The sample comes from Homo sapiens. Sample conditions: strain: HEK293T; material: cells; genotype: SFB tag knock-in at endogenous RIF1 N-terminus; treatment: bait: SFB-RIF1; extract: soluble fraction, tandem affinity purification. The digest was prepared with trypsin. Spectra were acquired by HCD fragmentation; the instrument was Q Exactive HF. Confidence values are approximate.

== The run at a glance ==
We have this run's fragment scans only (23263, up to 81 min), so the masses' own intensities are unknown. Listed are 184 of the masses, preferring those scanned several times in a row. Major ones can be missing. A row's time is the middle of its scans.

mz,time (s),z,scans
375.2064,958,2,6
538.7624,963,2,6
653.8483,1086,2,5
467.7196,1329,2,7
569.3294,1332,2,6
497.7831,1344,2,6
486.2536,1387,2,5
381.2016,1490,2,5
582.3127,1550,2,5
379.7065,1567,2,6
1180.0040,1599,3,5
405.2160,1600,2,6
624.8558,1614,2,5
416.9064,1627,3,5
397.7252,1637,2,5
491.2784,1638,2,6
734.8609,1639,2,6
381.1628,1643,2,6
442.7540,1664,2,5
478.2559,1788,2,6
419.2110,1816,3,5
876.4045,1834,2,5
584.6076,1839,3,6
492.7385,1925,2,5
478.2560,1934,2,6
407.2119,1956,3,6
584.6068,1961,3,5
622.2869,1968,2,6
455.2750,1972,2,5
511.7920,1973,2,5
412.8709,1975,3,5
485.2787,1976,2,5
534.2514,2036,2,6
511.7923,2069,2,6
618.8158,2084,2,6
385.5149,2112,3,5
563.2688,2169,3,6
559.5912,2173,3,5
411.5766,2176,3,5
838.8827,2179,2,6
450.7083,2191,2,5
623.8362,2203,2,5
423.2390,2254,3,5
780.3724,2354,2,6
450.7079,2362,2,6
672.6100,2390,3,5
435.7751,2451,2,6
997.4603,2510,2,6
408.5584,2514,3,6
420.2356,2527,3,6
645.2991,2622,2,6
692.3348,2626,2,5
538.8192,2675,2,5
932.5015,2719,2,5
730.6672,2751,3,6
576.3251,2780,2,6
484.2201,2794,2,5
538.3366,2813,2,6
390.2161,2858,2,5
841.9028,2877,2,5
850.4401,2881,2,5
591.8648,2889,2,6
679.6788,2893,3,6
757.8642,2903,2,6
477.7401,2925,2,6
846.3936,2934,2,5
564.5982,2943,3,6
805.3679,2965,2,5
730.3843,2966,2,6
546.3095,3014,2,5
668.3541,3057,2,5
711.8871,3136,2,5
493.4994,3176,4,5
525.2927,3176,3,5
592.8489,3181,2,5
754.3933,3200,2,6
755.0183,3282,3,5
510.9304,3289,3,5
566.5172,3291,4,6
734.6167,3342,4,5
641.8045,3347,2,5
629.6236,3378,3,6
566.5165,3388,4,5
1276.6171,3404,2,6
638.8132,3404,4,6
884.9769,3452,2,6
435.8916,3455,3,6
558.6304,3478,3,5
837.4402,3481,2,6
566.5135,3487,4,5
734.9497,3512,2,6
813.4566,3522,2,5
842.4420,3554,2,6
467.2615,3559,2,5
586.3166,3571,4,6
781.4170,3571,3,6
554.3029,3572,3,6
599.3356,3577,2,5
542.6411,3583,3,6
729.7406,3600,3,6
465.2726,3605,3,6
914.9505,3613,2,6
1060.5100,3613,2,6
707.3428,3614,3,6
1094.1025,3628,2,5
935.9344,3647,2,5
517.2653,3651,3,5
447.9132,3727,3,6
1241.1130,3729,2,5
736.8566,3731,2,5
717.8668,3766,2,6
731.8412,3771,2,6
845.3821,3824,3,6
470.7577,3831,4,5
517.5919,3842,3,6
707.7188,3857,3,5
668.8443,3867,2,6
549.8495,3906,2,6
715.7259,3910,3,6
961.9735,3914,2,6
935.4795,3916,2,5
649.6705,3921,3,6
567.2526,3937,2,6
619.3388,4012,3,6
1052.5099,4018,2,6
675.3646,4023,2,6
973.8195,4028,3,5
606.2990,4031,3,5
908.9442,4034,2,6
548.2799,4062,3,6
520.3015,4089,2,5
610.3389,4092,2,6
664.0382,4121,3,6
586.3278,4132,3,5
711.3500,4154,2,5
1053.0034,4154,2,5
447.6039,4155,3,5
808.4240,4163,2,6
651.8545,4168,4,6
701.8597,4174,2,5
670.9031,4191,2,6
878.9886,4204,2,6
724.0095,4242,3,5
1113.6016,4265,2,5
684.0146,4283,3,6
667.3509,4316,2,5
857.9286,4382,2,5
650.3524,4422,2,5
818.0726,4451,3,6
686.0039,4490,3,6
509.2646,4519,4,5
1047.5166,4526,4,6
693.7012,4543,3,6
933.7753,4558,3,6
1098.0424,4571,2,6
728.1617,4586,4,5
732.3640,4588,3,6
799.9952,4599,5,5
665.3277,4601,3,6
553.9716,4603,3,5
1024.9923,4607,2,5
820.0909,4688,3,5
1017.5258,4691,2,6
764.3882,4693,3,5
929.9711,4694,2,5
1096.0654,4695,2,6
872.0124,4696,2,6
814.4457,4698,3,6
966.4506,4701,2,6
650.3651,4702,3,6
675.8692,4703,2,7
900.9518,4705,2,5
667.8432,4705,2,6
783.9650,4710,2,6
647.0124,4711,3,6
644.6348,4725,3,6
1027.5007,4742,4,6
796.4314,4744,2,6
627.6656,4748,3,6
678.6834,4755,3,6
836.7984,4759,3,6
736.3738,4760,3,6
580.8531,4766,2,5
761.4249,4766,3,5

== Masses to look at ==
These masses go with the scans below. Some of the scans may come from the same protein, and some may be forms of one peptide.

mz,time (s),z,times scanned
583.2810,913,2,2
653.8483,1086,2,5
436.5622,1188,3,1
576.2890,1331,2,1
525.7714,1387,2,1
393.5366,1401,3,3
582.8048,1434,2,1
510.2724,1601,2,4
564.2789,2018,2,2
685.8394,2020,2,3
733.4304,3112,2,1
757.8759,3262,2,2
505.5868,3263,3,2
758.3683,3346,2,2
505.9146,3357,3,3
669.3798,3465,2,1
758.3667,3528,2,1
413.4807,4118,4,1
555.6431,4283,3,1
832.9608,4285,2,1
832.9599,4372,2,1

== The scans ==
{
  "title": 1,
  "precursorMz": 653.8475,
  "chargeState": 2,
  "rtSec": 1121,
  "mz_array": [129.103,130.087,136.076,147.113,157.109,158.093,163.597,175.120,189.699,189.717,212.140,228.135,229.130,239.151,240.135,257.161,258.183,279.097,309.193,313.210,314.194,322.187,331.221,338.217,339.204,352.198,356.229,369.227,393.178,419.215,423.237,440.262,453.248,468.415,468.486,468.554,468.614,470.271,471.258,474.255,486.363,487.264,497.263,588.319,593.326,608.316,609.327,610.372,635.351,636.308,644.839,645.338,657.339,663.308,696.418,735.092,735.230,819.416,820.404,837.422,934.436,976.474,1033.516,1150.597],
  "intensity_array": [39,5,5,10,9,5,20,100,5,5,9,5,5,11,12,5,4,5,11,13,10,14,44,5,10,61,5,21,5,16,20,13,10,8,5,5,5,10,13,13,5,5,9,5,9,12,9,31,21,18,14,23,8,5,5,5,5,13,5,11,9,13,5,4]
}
Ion assignments: 136.08 is Imm-Y; 157.11 is y1-H2O; 158.09 is y1-NH3; 175.12 is y1; 228.14 is internal-QV; 239.15 is b2-H2O; 240.14 is b2-NH3; 257.16 is b2; 313.21 is y2-H2O; 314.19 is y2-NH3; 331.22 is y2; 338.22 is b3-H2O; 339.20 is b3-NH3; 356.23 is b3; 419.22 is y6^2; 453.25 is b4-NH3; 470.27 is b4; 644.84 is precursor-H2O^2; 645.34 is precursor-NH3^2; 819.42 is y6-H2O; 820.40 is y6-NH3; 837.42 is y6; 934.44 is y7-NH3; 976.47 is b8; 1033.52 is y8-NH3
Sequence: KQVNYEVDRR
Posterior probability: 0.99
Source protein: Acetyl-CoA carboxylase 1 (ACACA, Q13085)

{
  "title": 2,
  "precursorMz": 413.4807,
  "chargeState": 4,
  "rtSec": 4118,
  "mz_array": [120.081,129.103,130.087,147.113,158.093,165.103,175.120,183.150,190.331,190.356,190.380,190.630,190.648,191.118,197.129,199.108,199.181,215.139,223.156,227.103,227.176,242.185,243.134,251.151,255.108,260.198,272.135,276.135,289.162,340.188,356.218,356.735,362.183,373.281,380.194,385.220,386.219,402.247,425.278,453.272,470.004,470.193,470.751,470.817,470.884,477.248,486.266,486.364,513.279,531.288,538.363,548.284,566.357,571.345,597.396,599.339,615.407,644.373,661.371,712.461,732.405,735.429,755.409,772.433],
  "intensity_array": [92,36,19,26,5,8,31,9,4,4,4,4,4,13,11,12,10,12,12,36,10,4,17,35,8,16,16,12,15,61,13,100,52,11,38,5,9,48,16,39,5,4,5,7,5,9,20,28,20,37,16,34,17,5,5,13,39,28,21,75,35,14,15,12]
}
Ion assignments: 120.08 is Imm-F; 158.09 is y1-NH3; 175.12 is y1; 199.11 is internal-EP-CO; 215.14 is internal-LE-CO; 223.16 is a2; 227.10 is internal-EP; 243.13 is internal-LE; 251.15 is b2; 272.14 is y2-NH3; 276.14 is internal-FQ; 289.16 is y2; 340.19 is internal-LEP; 356.22 is internal-LEL; 362.18 is b3-H2O; 380.19 is b3; 385.22 is y3-NH3; 402.25 is y3; 477.25 is b4; 513.28 is y4-H2O; 531.29 is y4; 548.28 is b5; 644.37 is y5; 661.37 is b6; 732.41 is b7; 755.41 is y6-NH3; 772.43 is y6
Sequence: HLEPALAFQLELNR
Posterior probability: 0.99
Source protein: Acetyl-CoA carboxylase 1 (ACACA, Q13085) (or a close relative)

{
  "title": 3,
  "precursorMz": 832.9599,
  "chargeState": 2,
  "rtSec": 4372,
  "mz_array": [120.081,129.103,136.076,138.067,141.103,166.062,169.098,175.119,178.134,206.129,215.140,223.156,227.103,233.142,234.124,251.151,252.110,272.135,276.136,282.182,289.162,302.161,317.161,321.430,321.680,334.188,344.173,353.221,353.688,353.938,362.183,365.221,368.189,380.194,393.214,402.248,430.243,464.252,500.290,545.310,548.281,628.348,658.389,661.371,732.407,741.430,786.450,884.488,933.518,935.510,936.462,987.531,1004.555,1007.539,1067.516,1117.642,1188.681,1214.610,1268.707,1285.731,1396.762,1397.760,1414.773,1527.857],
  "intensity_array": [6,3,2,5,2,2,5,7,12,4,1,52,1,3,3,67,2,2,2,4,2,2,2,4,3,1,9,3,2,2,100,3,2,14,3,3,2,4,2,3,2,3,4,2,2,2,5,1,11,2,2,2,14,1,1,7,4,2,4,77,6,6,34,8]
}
Compared with scan 2, the neutral mass is about 14.01 Da heavier. Recurring here: that scan's b2, b3, b5, b6, b7, y1, y2 and y3. Shifted by that mass: that scan's y4 to 545.31, y5 to 658.39, y6 to 786.45.
Ion assignments: 120.08 is Imm-F; 141.10 is internal-PA-CO; 169.10 is internal-PA; 175.12 is y1; 223.16 is a2; 227.10 is internal-EP; 233.14 is b2-H2O; 251.15 is b2; 272.14 is y2-NH3; 276.14 is internal-FQ; 282.18 is internal-PAL; 289.16 is y2; 353.22 is internal-PALA; 362.18 is b3-H2O; 380.19 is b3; 402.25 is y3; 500.29 is internal-PALAF; 545.31 is y4; 548.28 is b5; 628.35 is internal-PALAFQ; 658.39 is y5; 661.37 is b6; 732.41 is b7; 786.45 is y6; 933.52 is y7; 987.53 is y8-NH3; 1004.56 is y8; 1007.54 is b9; 1117.64 is y9; 1188.68 is y10; 1268.71 is y11-NH3; 1285.73 is y11; 1396.76 is y12-H2O; 1397.76 is y12-H2O 13C; 1414.77 is y12; 1527.86 is y13
Sequence: HLEPALAFQLE[+14.0157]LNR
Posterior probability: 0.90
Source protein: Acetyl-CoA carboxylase 1 (ACACA, Q13085) (or a close relative)

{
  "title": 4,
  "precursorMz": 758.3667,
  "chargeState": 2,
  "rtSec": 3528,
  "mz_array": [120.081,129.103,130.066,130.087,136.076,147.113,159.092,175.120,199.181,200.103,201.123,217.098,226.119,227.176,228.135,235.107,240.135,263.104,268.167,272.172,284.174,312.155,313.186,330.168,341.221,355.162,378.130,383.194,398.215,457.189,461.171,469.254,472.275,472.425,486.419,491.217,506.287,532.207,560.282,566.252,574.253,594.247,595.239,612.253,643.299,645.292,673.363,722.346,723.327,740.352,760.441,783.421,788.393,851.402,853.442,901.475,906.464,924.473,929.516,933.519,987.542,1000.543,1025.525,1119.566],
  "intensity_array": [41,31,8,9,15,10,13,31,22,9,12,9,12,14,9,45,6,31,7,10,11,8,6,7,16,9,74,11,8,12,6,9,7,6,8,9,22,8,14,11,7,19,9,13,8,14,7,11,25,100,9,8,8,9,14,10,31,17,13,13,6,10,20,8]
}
Ion assignments: 120.08 is Imm-F; 129.10 is y1-H2O; 130.09 is y1-NH3; 147.11 is y1; 235.11 is a2; 263.10 is b2; 284.17 is y2; 312.16 is internal-DLT-H2O; 330.17 is internal-DLT; 378.13 is b3; 398.22 is y3; 457.19 is internal-PC[+71.0371]AN; 469.25 is y4; 491.22 is b4; 574.25 is b5-H2O; 594.25 is internal-PC[+71.0371]ANH; 643.30 is y5; 645.29 is b6-H2O; 723.33 is y6-NH3; 740.35 is y6; 853.44 is y7; 924.47 is y8; 1025.53 is y9
Sequence: N[+0.9840]FDLTAIPC[+71.0371]ANHK
Posterior probability: 0.90
Source protein: Acetyl-CoA carboxylase 1 (ACACA, Q13085)

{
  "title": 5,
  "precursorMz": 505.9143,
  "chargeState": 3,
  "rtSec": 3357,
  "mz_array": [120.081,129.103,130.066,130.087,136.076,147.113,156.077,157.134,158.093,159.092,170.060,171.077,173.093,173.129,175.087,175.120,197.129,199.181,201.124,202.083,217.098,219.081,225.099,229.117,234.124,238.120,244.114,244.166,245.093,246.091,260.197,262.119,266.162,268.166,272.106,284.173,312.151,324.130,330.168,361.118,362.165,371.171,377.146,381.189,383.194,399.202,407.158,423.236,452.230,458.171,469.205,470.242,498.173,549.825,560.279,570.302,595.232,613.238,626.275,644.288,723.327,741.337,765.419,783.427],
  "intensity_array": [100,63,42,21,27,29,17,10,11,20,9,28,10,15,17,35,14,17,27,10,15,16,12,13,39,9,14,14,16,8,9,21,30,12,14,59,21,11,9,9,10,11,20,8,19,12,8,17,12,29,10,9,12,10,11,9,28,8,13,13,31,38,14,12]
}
Ion assignments: 120.08 is Imm-F; 129.10 is y1-H2O; 130.09 is y1-NH3; 147.11 is y1; 234.12 is a2; 245.09 is b2-NH3; 262.12 is b2; 266.16 is y2-H2O; 284.17 is y2; 324.13 is internal-AN[+0.9840]H; 330.17 is internal-DLT; 361.12 is internal-C[+71.0371]AN[+0.9840]; 371.17 is y6^2; 377.15 is b3; 381.19 is y3-H2O; 399.20 is y3; 452.23 is y4-H2O; 458.17 is internal-PC[+71.0371]AN[+0.9840]; 470.24 is y4; 570.30 is y10^2; 595.23 is internal-PC[+71.0371]AN[+0.9840]H; 644.29 is y5; 741.34 is y6
Sequence: NFDLTAIPC[+71.0371]AN[+0.9840]HK
Posterior probability: 0.90
Source protein: Acetyl-CoA carboxylase 1 (ACACA, Q13085)

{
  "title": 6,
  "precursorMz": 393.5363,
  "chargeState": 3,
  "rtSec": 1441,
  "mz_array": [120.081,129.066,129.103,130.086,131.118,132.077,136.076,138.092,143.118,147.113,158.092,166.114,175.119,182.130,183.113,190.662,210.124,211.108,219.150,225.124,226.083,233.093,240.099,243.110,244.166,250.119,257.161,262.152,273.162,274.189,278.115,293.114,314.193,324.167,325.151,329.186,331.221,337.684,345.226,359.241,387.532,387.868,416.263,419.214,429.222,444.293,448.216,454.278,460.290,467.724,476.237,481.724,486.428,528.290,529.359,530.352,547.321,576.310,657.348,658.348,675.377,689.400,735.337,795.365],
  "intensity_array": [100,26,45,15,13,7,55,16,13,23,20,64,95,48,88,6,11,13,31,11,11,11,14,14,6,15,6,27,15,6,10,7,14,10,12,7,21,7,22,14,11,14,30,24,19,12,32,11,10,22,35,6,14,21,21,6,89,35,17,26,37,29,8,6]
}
Compared with scan 1, the neutral mass is about 128.09 Da lighter. Shared peaks include scan 1's y1, y2 and y6^2.
Ion assignments: 136.08 is Imm-Y; 158.09 is y1-NH3; 166.11 is y2^2; 175.12 is y1; 210.12 is b2-H2O; 211.11 is b2-NH3; 273.16 is y4^2; 314.19 is y2-NH3; 324.17 is b3-H2O; 325.15 is b3-NH3; 331.22 is y2; 337.68 is y5^2; 387.53 is precursor-H2O^3; 387.87 is precursor-H2O^3 13C; 419.21 is y6^2; 429.22 is y3-NH3; 467.72 is y7-NH3^2; 476.24 is y7^2; 528.29 is y4-NH3
Sequence: QVNYEVDRR
Posterior probability: 0.99
Source protein: Acetyl-CoA carboxylase 1 (ACACA, Q13085)

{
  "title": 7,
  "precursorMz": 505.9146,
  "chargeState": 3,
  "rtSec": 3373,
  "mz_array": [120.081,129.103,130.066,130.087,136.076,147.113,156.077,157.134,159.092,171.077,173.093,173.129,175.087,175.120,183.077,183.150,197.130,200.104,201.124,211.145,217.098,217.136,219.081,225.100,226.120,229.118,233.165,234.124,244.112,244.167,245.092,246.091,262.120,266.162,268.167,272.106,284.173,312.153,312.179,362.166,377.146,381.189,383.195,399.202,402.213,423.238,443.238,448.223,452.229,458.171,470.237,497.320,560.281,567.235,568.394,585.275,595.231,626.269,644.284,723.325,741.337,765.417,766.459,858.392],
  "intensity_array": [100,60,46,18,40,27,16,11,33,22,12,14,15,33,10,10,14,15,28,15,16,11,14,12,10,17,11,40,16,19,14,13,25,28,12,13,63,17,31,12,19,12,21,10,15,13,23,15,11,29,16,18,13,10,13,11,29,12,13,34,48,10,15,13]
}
Same precursor as scan 5 and at about the same time. Shared peaks include that scan's b2, b3, y1, y2, y3, y4, y5 and y6.
Ion assignments: 120.08 is Imm-F; 129.10 is y1-H2O; 130.09 is y1-NH3; 147.11 is y1; 200.10 is y3^2; 234.12 is a2; 245.09 is b2-NH3; 262.12 is b2; 266.16 is y2-H2O; 284.17 is y2; 377.15 is b3; 381.19 is y3-H2O; 399.20 is y3; 452.23 is y4-H2O; 458.17 is internal-PC[+71.0371]AN[+0.9840]; 470.24 is y4; 595.23 is internal-PC[+71.0371]AN[+0.9840]H; 644.28 is y5; 741.34 is y6
Sequence: NFDLTAIPC[+71.0371]AN[+0.9840]HK
Posterior probability: 0.90
Source protein: Acetyl-CoA carboxylase 1 (ACACA, Q13085)

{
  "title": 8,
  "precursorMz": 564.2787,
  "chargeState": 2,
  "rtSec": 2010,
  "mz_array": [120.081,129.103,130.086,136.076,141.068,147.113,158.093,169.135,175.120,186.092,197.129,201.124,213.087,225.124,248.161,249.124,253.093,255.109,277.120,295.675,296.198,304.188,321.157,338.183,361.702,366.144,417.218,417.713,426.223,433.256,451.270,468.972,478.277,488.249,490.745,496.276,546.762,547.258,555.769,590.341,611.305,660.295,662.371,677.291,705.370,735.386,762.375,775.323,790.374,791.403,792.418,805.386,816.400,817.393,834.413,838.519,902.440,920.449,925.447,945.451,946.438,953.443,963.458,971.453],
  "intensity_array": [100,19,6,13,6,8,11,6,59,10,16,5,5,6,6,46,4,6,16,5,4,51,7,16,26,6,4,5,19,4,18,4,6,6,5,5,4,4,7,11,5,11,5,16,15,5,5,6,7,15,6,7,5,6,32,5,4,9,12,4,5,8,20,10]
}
Ion assignments: 120.08 is Imm-F; 136.08 is Imm-Y; 158.09 is y1-NH3; 175.12 is y1; 249.12 is a2; 277.12 is b2; 295.68 is y4-NH3^2; 304.19 is y4^2; 321.16 is y2-NH3; 338.18 is y2; 361.70 is y5^2; 417.22 is y6-H2O^2; 417.71 is y6-NH3^2; 426.22 is y6^2; 433.26 is y3-H2O; 451.27 is y3; 490.75 is y7^2; 555.77 is precursor-NH3^2; 590.34 is y4-NH3; 677.29 is b5; 705.37 is y5-NH3; 762.38 is a6; 790.37 is b6; 834.41 is y6-NH3; 925.45 is a7; 953.44 is b7; 963.46 is y7-NH3
Sequence: FEEDRIYR
Posterior probability: 0.99
Source protein: Acetyl-CoA carboxylase 1 (ACACA, Q13085)

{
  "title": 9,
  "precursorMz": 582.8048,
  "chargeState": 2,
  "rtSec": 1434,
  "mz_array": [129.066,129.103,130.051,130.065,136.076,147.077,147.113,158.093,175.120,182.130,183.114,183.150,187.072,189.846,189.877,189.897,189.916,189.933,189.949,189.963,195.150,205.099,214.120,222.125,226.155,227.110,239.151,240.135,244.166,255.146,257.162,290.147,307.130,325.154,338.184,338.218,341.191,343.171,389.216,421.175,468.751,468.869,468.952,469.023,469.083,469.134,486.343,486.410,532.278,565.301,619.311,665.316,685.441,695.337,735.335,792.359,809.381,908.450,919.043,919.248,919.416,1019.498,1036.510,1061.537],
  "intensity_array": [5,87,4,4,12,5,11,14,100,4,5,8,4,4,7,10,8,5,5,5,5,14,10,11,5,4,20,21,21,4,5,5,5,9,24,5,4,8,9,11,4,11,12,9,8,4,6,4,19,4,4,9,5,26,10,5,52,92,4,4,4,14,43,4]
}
Compared with scan 1, the neutral mass is about 142.09 Da lighter. The peaks in common include that scan's b2 and y1. Shifted by that mass: that scan's y6 to 695.34 (y5 here).
Ion assignments: 136.08 is Imm-Y; 158.09 is y1-NH3; 175.12 is y1; 214.12 is internal-VN; 239.15 is b2-H2O; 240.14 is b2-NH3; 257.16 is b2; 290.15 is y2; 307.13 is internal-YE[+14.0157]; 338.22 is b3-H2O; 389.22 is y3; 421.18 is internal-NYE[+14.0157]; 532.28 is y4; 695.34 is y5; 792.36 is y6-NH3; 809.38 is y6; 908.45 is y7; 1036.51 is y8
Sequence: KQVNYE[+14.0157]VDR
Posterior probability: 0.90
Source protein: Acetyl-CoA carboxylase 1 (ACACA, Q13085)

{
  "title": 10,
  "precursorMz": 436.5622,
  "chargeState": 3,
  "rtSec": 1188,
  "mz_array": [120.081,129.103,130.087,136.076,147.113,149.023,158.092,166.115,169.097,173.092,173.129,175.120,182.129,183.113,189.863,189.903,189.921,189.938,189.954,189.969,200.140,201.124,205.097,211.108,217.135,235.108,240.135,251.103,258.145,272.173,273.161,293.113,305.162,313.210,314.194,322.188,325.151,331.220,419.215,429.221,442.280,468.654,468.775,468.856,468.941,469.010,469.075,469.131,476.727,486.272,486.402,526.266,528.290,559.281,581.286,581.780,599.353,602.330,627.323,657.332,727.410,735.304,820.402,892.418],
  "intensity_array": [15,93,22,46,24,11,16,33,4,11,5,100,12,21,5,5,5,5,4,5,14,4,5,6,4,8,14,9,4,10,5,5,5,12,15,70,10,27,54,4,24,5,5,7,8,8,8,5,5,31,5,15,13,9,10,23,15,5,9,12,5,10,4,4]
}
Compared with scan 1, the neutral mass is about 0.98 Da heavier. The peaks in common include that scan's y1, y2 and y6^2.
Ion assignments: 120.08 is b2-H2O^2; 136.08 is Imm-Y; 158.09 is y1-NH3; 166.12 is y2^2; 175.12 is y1; 240.14 is b2-NH3; 273.16 is y4^2; 293.11 is internal-YE; 313.21 is y2-H2O; 314.19 is y2-NH3; 331.22 is y2; 419.22 is y6^2; 429.22 is y3-NH3; 476.73 is y7^2; 526.27 is y8^2; 528.29 is y4-NH3; 581.29 is y9-H2O^2; 581.78 is y9-NH3^2; 657.33 is y5-NH3; 820.40 is y6-NH3
Sequence: KQVN[+0.9840]YEVDRR
Posterior probability: 0.99
Source protein: Acetyl-CoA carboxylase 1 (ACACA, Q13085)

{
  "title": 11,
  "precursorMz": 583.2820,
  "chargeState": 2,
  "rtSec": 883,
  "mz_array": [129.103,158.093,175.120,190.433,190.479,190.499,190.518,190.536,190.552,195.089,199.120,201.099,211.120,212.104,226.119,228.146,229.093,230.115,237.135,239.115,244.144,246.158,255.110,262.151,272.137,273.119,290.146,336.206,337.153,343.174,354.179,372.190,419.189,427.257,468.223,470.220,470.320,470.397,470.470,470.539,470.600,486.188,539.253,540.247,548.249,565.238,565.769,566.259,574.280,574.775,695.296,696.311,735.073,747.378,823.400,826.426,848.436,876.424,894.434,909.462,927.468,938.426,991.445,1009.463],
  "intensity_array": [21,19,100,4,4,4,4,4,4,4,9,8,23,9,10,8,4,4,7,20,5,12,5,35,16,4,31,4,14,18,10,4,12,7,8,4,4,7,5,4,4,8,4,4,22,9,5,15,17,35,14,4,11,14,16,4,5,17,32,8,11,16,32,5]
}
Ion assignments: 158.09 is y1-NH3; 175.12 is y1; 211.12 is b2-NH3; 228.15 is b2; 272.14 is y2-H2O; 273.12 is y2-NH3; 290.15 is y2; 343.17 is b3; 419.19 is y3; 539.25 is y8-NH3^2; 574.28 is precursor-H2O^2; 574.78 is precursor-NH3^2; 695.30 is y5; 747.38 is b6; 823.40 is y6; 876.42 is b7; 938.43 is y7; 991.45 is b8
Sequence: ARDKFEEDR
Posterior probability: 0.99
Source protein: Acetyl-CoA carboxylase 1 (ACACA, Q13085)

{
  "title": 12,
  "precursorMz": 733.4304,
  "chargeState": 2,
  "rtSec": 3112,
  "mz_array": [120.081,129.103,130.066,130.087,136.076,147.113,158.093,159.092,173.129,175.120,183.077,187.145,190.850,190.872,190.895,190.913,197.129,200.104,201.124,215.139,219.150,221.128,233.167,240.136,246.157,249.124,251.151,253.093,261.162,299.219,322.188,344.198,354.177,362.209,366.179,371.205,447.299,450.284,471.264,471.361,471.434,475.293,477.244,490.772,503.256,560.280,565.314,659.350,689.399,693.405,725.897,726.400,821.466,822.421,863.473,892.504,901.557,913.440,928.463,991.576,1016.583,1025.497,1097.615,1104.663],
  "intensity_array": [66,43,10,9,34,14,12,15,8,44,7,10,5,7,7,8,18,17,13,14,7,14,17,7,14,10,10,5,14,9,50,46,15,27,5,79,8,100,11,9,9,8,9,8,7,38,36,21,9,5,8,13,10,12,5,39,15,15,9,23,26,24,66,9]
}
Ion assignments: 120.08 is Imm-F; 129.10 is y1-H2O; 130.09 is y1-NH3; 147.11 is y1; 187.15 is a2; 197.13 is b2-H2O; 215.14 is b2; 344.20 is b3-H2O; 362.21 is b3; 447.30 is a4; 450.28 is y3; 475.29 is b4; 565.31 is y4; 693.41 is y5; 821.47 is y6; 892.50 is y7; 901.56 is b8; 991.58 is y8; 1016.58 is b9; 1104.66 is y9
Sequence: LTFLVAQKDFRK
Posterior probability: 0.99
Source protein: Acetyl-CoA carboxylase 1 (ACACA, Q13085)

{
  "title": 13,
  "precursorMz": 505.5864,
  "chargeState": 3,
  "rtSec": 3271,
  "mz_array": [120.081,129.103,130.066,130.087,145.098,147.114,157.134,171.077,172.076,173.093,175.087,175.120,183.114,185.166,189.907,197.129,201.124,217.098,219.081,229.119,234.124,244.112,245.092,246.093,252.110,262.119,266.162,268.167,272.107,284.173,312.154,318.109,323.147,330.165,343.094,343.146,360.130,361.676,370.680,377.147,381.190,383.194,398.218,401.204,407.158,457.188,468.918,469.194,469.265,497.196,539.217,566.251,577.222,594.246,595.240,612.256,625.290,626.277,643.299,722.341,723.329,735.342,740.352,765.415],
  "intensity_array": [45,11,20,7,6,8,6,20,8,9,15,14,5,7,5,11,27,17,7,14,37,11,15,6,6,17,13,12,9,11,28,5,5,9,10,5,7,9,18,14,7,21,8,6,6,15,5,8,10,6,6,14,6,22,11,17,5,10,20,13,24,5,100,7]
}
Relative to scan 4, the neutral mass is about 0.98 Da lighter. Recurring here: that scan's y1, y2, y3, y5 and y6. Moved by the same mass: that scan's b2 to 262.12, b3 to 377.15.
Ion assignments: 120.08 is Imm-F; 129.10 is y1-H2O; 130.09 is y1-NH3; 145.10 is internal-TA-CO; 147.11 is y1; 173.09 is internal-TA; 201.12 is internal-DL-CO; 229.12 is internal-DL; 234.12 is a2; 244.11 is internal-PC[+71.0371]-CO; 245.09 is b2-NH3; 246.09 is internal-C[+71.0371]A; 252.11 is internal-NH; 262.12 is b2; 266.16 is y2-H2O; 272.11 is internal-PC[+71.0371]; 284.17 is y2; 312.15 is internal-DLT-H2O; 323.15 is internal-ANH; 330.17 is internal-DLT; 343.15 is internal-PC[+71.0371]A; 370.68 is y6^2; 377.15 is b3; 381.19 is y3-NH3; 398.22 is y3; 401.20 is internal-DLTA; 457.19 is internal-PC[+71.0371]AN; 497.20 is internal-C[+71.0371]ANH; 594.25 is internal-PC[+71.0371]ANH; 626.28 is y5-NH3; 643.30 is y5; 723.33 is y6-NH3; 740.35 is y6
Sequence: NFDLTAIPC[+71.0371]ANHK
Posterior probability: 0.90
Source protein: Acetyl-CoA carboxylase 1 (ACACA, Q13085)

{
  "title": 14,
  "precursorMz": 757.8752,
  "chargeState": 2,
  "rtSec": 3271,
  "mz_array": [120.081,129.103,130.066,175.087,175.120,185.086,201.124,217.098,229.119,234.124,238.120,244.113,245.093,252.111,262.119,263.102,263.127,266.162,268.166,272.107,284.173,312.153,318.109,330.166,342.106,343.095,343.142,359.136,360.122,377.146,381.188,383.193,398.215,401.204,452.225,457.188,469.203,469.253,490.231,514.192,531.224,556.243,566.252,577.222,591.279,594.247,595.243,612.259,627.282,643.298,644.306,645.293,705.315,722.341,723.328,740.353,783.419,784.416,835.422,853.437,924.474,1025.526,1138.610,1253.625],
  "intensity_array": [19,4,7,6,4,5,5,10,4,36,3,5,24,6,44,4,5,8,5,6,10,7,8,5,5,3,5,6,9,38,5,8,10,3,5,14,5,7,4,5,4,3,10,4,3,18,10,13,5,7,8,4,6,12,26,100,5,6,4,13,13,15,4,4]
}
Same neutral mass as scan 13, at another charge and at about the same time. Recurring here: that scan's b2, b3, y2, y3, y5 and y6.
Ion assignments: 120.08 is Imm-F; 129.10 is y1-H2O; 201.12 is internal-DL-CO; 229.12 is internal-DL; 234.12 is a2; 244.11 is internal-PC[+71.0371]-CO; 245.09 is b2-NH3; 252.11 is internal-NH; 262.12 is b2; 263.10 is internal-FD; 266.16 is y2-H2O; 272.11 is internal-PC[+71.0371]; 284.17 is y2; 330.17 is internal-DLT; 343.14 is internal-PC[+71.0371]A; 359.14 is b3-H2O; 360.12 is b3-NH3; 377.15 is b3; 381.19 is y3-NH3; 398.22 is y3; 401.20 is internal-DLTA; 452.23 is y4-NH3; 457.19 is internal-PC[+71.0371]AN; 469.25 is y4; 490.23 is b4; 591.28 is b5; 594.25 is internal-PC[+71.0371]ANH; 643.30 is y5; 644.31 is b6-H2O; 645.29 is b6-NH3; 723.33 is y6-NH3; 740.35 is y6; 853.44 is y7; 924.47 is y8; 1025.53 is y9; 1138.61 is y10; 1253.63 is y11
Sequence: NFDLTAIPC[+71.0371]ANHK
Posterior probability: 0.90
Source protein: Acetyl-CoA carboxylase 1 (ACACA, Q13085)

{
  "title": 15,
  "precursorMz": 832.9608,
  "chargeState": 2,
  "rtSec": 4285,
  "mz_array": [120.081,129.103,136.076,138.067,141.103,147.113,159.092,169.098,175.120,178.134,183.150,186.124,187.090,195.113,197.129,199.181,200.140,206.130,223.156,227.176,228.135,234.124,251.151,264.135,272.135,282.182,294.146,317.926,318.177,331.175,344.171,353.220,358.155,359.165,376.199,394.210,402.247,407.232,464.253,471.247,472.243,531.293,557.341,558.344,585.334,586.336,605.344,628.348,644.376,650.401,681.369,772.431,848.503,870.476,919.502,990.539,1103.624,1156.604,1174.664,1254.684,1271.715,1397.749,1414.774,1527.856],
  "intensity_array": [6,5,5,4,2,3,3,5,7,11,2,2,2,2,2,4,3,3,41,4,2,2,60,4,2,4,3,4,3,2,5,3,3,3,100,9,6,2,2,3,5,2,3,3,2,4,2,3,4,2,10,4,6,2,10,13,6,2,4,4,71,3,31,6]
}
Same precursor as scan 3. A modification may sit on another residue here, which would move the fragments between the two sites. Recurring here: that scan's b2, y1, y3, y12 and y13.
Ion assignments: 120.08 is Imm-F; 141.10 is internal-PA-CO; 169.10 is internal-PA; 175.12 is y1; 200.14 is internal-LN-CO; 223.16 is a2; 228.14 is internal-LN; 251.15 is b2; 272.14 is y2-NH3; 282.18 is internal-PAL; 353.22 is internal-PALA; 376.20 is b3-H2O; 394.21 is b3; 402.25 is y3; 531.29 is y4; 628.35 is internal-PALAFQ; 644.38 is y5; 772.43 is y6; 919.50 is y7; 990.54 is y8; 1103.62 is y9; 1174.66 is y10; 1254.68 is y11-NH3; 1271.72 is y11; 1397.75 is y12-NH3; 1414.77 is y12; 1527.86 is y13
Sequence: HLE[+14.0157]PALAFQLELNR
Posterior probability: 0.90
Source protein: Acetyl-CoA carboxylase 1 (ACACA, Q13085) (or a close relative)

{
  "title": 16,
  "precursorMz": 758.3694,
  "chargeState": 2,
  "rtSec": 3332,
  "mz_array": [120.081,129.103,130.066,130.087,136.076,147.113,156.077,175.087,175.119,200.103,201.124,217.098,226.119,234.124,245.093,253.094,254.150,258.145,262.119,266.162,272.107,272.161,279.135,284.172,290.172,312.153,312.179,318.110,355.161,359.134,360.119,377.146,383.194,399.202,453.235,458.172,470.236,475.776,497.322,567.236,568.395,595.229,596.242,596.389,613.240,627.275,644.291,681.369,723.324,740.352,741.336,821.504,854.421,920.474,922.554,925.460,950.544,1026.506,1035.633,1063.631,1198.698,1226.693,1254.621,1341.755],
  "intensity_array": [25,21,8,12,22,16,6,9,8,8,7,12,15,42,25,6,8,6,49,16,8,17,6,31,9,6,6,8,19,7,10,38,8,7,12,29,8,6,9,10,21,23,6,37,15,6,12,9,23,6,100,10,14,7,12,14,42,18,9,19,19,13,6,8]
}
The same neutral mass as scan 7, in a different charge state. Recurring here: scan 7's b2, b3, y1, y2, y3, y4 and y6.
Ion assignments: 120.08 is Imm-F; 129.10 is y1-H2O; 130.09 is y1-NH3; 147.11 is y1; 234.12 is a2; 245.09 is b2-NH3; 253.09 is internal-N[+0.9840]H; 262.12 is b2; 266.16 is y2-H2O; 272.11 is internal-PC[+71.0371]; 284.17 is y2; 359.13 is b3-H2O; 360.12 is b3-NH3; 377.15 is b3; 399.20 is y3; 458.17 is internal-PC[+71.0371]AN[+0.9840]; 470.24 is y4; 595.23 is internal-PC[+71.0371]AN[+0.9840]H; 741.34 is y6; 854.42 is y7; 925.46 is y8; 1026.51 is y9; 1254.62 is y11
Sequence: NFDLTAIPC[+71.0371]AN[+0.9840]HK
Posterior probability: 0.90
Source protein: Acetyl-CoA carboxylase 1 (ACACA, Q13085)

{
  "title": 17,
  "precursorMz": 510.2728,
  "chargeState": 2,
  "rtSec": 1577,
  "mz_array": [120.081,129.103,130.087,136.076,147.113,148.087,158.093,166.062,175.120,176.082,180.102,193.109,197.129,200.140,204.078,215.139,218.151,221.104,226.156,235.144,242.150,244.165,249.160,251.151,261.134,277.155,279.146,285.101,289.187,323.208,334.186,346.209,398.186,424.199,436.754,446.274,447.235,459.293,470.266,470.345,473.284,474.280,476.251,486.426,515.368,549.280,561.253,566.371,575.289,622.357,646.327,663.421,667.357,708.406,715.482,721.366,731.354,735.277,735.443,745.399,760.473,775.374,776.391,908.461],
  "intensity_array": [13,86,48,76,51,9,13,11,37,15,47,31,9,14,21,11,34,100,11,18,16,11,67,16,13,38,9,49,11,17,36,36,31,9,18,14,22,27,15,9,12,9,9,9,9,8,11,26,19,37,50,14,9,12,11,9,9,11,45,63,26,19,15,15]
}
Ion assignments: 129.10 is y1-H2O; 130.09 is y1-NH3; 136.08 is Imm-Y; 147.11 is y1; 200.14 is y2-H2O; 218.15 is y2; 221.10 is b2-CH4SO; 242.15 is internal-LGA; 285.10 is b2; 289.19 is y3; 334.19 is b3-CH4SO; 346.21 is y4; 398.19 is b3; 436.75 is y8^2; 459.29 is y5; 561.25 is b4; 622.36 is y6; 667.36 is b6-CH4SO; 731.35 is b6; 735.44 is y7
Sequence: M[+15.9949]HLYLGAAK
Posterior probability: 0.99
Source protein: Acetyl-CoA carboxylase 1 (ACACA, Q13085) (or a close relative)

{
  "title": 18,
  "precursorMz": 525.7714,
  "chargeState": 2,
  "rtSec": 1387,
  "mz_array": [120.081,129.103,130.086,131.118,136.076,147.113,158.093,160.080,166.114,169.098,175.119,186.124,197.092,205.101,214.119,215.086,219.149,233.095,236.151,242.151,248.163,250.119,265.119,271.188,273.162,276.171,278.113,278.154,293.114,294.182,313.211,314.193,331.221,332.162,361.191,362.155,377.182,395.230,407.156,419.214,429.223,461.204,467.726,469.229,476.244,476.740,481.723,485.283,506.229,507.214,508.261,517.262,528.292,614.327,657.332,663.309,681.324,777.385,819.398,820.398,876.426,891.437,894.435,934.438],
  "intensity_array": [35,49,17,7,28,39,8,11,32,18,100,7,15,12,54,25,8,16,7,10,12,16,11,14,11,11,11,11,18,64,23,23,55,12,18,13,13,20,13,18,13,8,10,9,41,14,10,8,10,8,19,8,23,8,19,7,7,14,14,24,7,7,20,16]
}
Relative to scan 6, the neutral mass is about 128.06 Da lighter. Recurring here: scan 6's y1, y2, y4^2, y6^2 and y7^2.
Ion assignments: 136.08 is Imm-Y; 158.09 is y1-NH3; 175.12 is y1; 186.12 is a2; 197.09 is b2-NH3; 214.12 is b2; 250.12 is internal-NY-CO; 265.12 is internal-YE-CO; 273.16 is y4^2; 278.11 is internal-NY; 293.11 is internal-YE; 313.21 is y2-H2O; 314.19 is y2-NH3; 331.22 is y2; 377.18 is b3; 407.16 is internal-NYE; 419.21 is y6^2; 429.22 is y3-NH3; 467.73 is y7-NH3^2; 476.24 is y7^2; 506.23 is b4; 517.26 is precursor-NH3^2; 528.29 is y4-NH3; 657.33 is y5-NH3; 819.40 is y6-H2O; 820.40 is y6-NH3; 876.43 is b7; 934.44 is y7-NH3
Sequence: VNYEVDRR
Posterior probability: 0.99
Source protein: Acetyl-CoA carboxylase 1 (ACACA, Q13085)

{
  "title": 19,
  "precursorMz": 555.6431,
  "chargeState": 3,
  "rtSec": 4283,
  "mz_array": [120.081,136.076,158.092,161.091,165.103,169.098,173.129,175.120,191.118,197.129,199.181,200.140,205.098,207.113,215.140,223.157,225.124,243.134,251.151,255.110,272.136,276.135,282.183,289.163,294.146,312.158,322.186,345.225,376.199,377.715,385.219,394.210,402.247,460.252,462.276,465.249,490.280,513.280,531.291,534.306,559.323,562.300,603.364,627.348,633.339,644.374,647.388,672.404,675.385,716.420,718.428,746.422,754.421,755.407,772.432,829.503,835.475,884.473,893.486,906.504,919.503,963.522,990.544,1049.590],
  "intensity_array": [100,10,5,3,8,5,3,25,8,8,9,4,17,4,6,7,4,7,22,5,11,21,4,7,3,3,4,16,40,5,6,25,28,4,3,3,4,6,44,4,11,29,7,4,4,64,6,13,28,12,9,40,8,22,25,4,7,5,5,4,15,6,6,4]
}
The same neutral mass as scan 15, in a different charge state and at about the same time. Recurring here: scan 15's b3, y1, y3, y4, y5, y6, y7 and y8.
Ion assignments: 120.08 is Imm-F; 158.09 is y1-NH3; 169.10 is internal-PA; 175.12 is y1; 215.14 is internal-LE-CO; 223.16 is a2; 225.12 is internal-LE-H2O; 243.13 is internal-LE; 251.15 is b2; 272.14 is y2-NH3; 276.14 is internal-FQ; 282.18 is internal-PAL; 289.16 is y2; 294.15 is internal-E[+14.0157]PA-H2O; 312.16 is internal-E[+14.0157]PA; 376.20 is b3-H2O; 377.72 is y6-H2O^2; 385.22 is y3-NH3; 394.21 is b3; 402.25 is y3; 460.25 is y7^2; 513.28 is y4-H2O; 531.29 is y4; 534.31 is a5; 562.30 is b5; 627.35 is y5-NH3; 644.37 is y5; 647.39 is a6; 675.39 is b6; 718.43 is a7; 746.42 is b7; 754.42 is y6-H2O; 755.41 is y6-NH3; 772.43 is y6; 893.49 is b8; 919.50 is y7; 990.54 is y8
Sequence: HLE[+14.0157]PALAFQLELNR
Posterior probability: 0.90
Source protein: Acetyl-CoA carboxylase 1 (ACACA, Q13085) (or a close relative)

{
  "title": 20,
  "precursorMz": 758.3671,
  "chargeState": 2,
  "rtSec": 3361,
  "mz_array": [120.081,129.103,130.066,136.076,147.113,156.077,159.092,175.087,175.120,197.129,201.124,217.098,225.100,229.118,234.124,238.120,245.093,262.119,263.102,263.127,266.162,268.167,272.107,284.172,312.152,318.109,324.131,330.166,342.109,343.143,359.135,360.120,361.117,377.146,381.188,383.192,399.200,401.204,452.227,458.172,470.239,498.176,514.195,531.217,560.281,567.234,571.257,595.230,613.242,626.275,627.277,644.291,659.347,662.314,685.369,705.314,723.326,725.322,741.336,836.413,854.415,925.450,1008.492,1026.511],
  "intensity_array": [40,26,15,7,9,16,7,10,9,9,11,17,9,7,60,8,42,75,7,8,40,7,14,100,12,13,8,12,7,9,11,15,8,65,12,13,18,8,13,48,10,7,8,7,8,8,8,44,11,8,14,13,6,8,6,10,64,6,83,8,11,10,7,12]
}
The same neutral mass as scan 5, at another charge and at about the same time. Recurring here: scan 5's b2, b3, y1, y2, y3, y4, y5 and y6.
Ion assignments: 120.08 is Imm-F; 129.10 is y1-H2O; 147.11 is y1; 201.12 is internal-DL-CO; 229.12 is internal-DL; 234.12 is a2; 245.09 is b2-NH3; 262.12 is b2; 263.10 is internal-FD; 266.16 is y2-H2O; 272.11 is internal-PC[+71.0371]; 284.17 is y2; 324.13 is internal-AN[+0.9840]H; 330.17 is internal-DLT; 343.14 is internal-PC[+71.0371]A; 359.14 is b3-H2O; 360.12 is b3-NH3; 361.12 is internal-C[+71.0371]AN[+0.9840]; 377.15 is b3; 381.19 is y3-H2O; 399.20 is y3; 401.20 is internal-DLTA; 452.23 is y4-H2O; 458.17 is internal-PC[+71.0371]AN[+0.9840]; 470.24 is y4; 498.18 is internal-C[+71.0371]AN[+0.9840]H; 595.23 is internal-PC[+71.0371]AN[+0.9840]H; 644.29 is y5; 662.31 is b6; 741.34 is y6; 854.42 is y7; 925.45 is y8; 1008.49 is y9-H2O; 1026.51 is y9
Sequence: NFDLTAIPC[+71.0371]AN[+0.9840]HK
Posterior probability: 0.90
Source protein: Acetyl-CoA carboxylase 1 (ACACA, Q13085)

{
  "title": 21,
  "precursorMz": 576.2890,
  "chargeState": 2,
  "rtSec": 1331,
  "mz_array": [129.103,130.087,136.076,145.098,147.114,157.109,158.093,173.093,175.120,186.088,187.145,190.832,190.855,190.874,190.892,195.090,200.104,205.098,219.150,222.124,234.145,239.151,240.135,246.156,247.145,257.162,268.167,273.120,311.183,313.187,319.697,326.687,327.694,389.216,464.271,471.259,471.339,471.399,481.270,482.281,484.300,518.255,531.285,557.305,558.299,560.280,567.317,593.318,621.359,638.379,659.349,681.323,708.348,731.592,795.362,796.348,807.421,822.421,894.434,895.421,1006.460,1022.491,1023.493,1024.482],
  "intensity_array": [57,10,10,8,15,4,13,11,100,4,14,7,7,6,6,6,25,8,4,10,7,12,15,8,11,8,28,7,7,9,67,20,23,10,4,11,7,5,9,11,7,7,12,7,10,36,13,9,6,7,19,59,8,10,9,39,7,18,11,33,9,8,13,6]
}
Relative to scan 9, this peptide measures about 13.03 Da lighter. Shared peaks include that scan's b2, y1 and y3. Shifted by that mass: scan 9's y6 to 796.35, y7 to 895.42.
Ion assignments: 136.08 is Imm-Y; 157.11 is y1-H2O; 158.09 is y1-NH3; 175.12 is y1; 239.15 is b2-H2O; 240.14 is b2-NH3; 257.16 is b2; 273.12 is y2-NH3; 389.22 is y3; 471.26 is b4; 518.26 is y4; 681.32 is y5; 796.35 is y6; 895.42 is y7; 1006.46 is y8-NH3
Sequence: KQVN[+0.9840]YEVDR
Posterior probability: 0.99
Source protein: Acetyl-CoA carboxylase 1 (ACACA, Q13085)

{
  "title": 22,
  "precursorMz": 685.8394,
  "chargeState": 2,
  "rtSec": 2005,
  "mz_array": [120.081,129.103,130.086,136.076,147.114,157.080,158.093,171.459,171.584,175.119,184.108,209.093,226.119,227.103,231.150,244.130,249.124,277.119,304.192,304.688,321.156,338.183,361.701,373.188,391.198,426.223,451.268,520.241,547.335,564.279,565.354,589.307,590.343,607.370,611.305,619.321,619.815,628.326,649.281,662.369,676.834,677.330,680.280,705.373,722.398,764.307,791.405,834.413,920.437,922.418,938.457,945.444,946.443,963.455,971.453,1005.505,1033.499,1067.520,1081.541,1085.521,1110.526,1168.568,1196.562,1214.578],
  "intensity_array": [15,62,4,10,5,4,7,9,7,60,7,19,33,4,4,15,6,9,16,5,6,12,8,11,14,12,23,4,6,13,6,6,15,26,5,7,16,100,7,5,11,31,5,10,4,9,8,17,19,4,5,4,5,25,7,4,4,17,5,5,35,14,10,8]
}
Compared with scan 8, this peptide measures about 243.12 Da heavier. The peaks in common include that scan's y1, y2, y3, y5^2 and y6^2. Shifted by that mass: scan 8's b2 to 520.24 (b4 here), b6 to 1033.50 (b8 here), b7 to 1196.56 (b9 here).
Ion assignments: 120.08 is Imm-F; 136.08 is Imm-Y; 158.09 is y1-NH3; 175.12 is y1; 226.12 is b2-H2O; 227.10 is b2-NH3; 244.13 is b2; 249.12 is internal-FE-CO; 277.12 is internal-FE; 321.16 is y2-NH3; 338.18 is y2; 361.70 is y5^2; 373.19 is b3-H2O; 391.20 is b3; 426.22 is y6^2; 451.27 is y3; 520.24 is b4; 564.28 is y8^2; 590.34 is y4-NH3; 607.37 is y4; 619.32 is y9-H2O^2; 619.82 is y9-NH3^2; 628.33 is y9^2; 649.28 is b5; 676.83 is precursor-H2O^2; 677.33 is precursor-NH3^2; 705.37 is y5-NH3; 722.40 is y5; 764.31 is b6; 834.41 is y6-NH3; 963.46 is y7-NH3; 1005.51 is a8; 1033.50 is b8; 1110.53 is y8-NH3; 1168.57 is a9; 1196.56 is b9
Sequence: DKFEEDRIYR
Posterior probability: 0.99
Source protein: Acetyl-CoA carboxylase 1 (ACACA, Q13085)

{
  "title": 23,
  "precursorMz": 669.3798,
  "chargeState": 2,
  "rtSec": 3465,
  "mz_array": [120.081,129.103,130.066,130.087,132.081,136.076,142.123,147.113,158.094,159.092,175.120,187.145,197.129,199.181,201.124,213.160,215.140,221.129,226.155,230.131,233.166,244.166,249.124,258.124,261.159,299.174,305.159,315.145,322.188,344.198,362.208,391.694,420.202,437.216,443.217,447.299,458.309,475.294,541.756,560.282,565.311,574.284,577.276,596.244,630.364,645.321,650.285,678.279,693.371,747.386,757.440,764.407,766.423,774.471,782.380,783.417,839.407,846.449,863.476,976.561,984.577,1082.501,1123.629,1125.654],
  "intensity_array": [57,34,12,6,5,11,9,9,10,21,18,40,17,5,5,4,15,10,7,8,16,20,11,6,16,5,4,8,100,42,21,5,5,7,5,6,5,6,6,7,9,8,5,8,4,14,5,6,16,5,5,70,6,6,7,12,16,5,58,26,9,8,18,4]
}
Against scan 12, this peptide measures about 128.10 Da lighter. Recurring here: scan 12's b2, b3 and b4. Moved by the same mass: scan 12's y3 to 322.19 (y2 here), y4 to 437.22 (y3 here), y5 to 565.31 (y4 here), y6 to 693.37 (y5 here), y7 to 764.41 (y6 here).
Ion assignments: 120.08 is Imm-F; 158.09 is y1-NH3; 175.12 is y1; 187.15 is a2; 197.13 is b2-H2O; 213.16 is internal-LV; 215.14 is b2; 221.13 is internal-TF-CO; 233.17 is internal-FL-CO; 249.12 is internal-TF; 261.16 is internal-FL; 299.17 is internal-VAQ; 305.16 is y2-NH3; 322.19 is y2; 344.20 is b3-H2O; 362.21 is b3; 437.22 is y3; 447.30 is a4; 475.29 is b4; 565.31 is y4; 693.37 is y5; 747.39 is y6-NH3; 764.41 is y6; 846.45 is y7-NH3; 863.48 is y7; 976.56 is y8; 1123.63 is y9
Sequence: LTFLVAQKDFR
Posterior probability: 0.90
Source protein: Acetyl-CoA carboxylase 1 (ACACA, Q13085)

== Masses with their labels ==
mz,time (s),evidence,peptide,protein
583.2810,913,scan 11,ARDKFEEDR,ACACA
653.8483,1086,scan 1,KQVNYEVDRR,ACACA
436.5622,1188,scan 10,KQVN[+0.9840]YEVDRR,ACACA
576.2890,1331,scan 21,KQVN[+0.9840]YEVDR,ACACA
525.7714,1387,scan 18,VNYEVDRR,ACACA
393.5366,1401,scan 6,QVNYEVDRR,ACACA
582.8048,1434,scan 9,KQVNYE[+14.0157]VDR,ACACA
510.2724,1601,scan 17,M[+15.9949]HLYLGAAK,ACACA (or a close relative)
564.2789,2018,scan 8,FEEDRIYR,ACACA
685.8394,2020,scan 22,DKFEEDRIYR,ACACA
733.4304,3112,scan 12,LTFLVAQKDFRK,ACACA
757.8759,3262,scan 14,NFDLTAIPC[+71.0371]ANHK,ACACA
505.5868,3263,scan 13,NFDLTAIPC[+71.0371]ANHK,ACACA
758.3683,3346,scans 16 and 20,NFDLTAIPC[+71.0371]AN[+0.9840]HK,ACACA
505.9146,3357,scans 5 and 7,NFDLTAIPC[+71.0371]AN[+0.9840]HK,ACACA
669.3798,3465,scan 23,LTFLVAQKDFR,ACACA
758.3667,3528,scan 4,N[+0.9840]FDLTAIPC[+71.0371]ANHK,ACACA
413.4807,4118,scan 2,HLEPALAFQLELNR,ACACA (or a close relative)
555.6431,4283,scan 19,HLE[+14.0157]PALAFQLELNR,ACACA (or a close relative)
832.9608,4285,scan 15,HLE[+14.0157]PALAFQLELNR,ACACA (or a close relative)
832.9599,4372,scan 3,HLEPALAFQLE[+14.0157]LNR,ACACA (or a close relative)

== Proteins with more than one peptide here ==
- Scans 1, 2, 3, 4, 5, 6, 7, 8, 9, 10, 11, 12, 13, 14, 15, 16, 17, 18, 19, 20, 21, 22 and 23: 12 peptides of Acetyl-CoA carboxylase 1 (ACACA, Q13085). These scans cover residues 1327-1347, 1360-1385 and 1388-1409 of its 2346 residues. 2 of the peptides could also come from a close relative.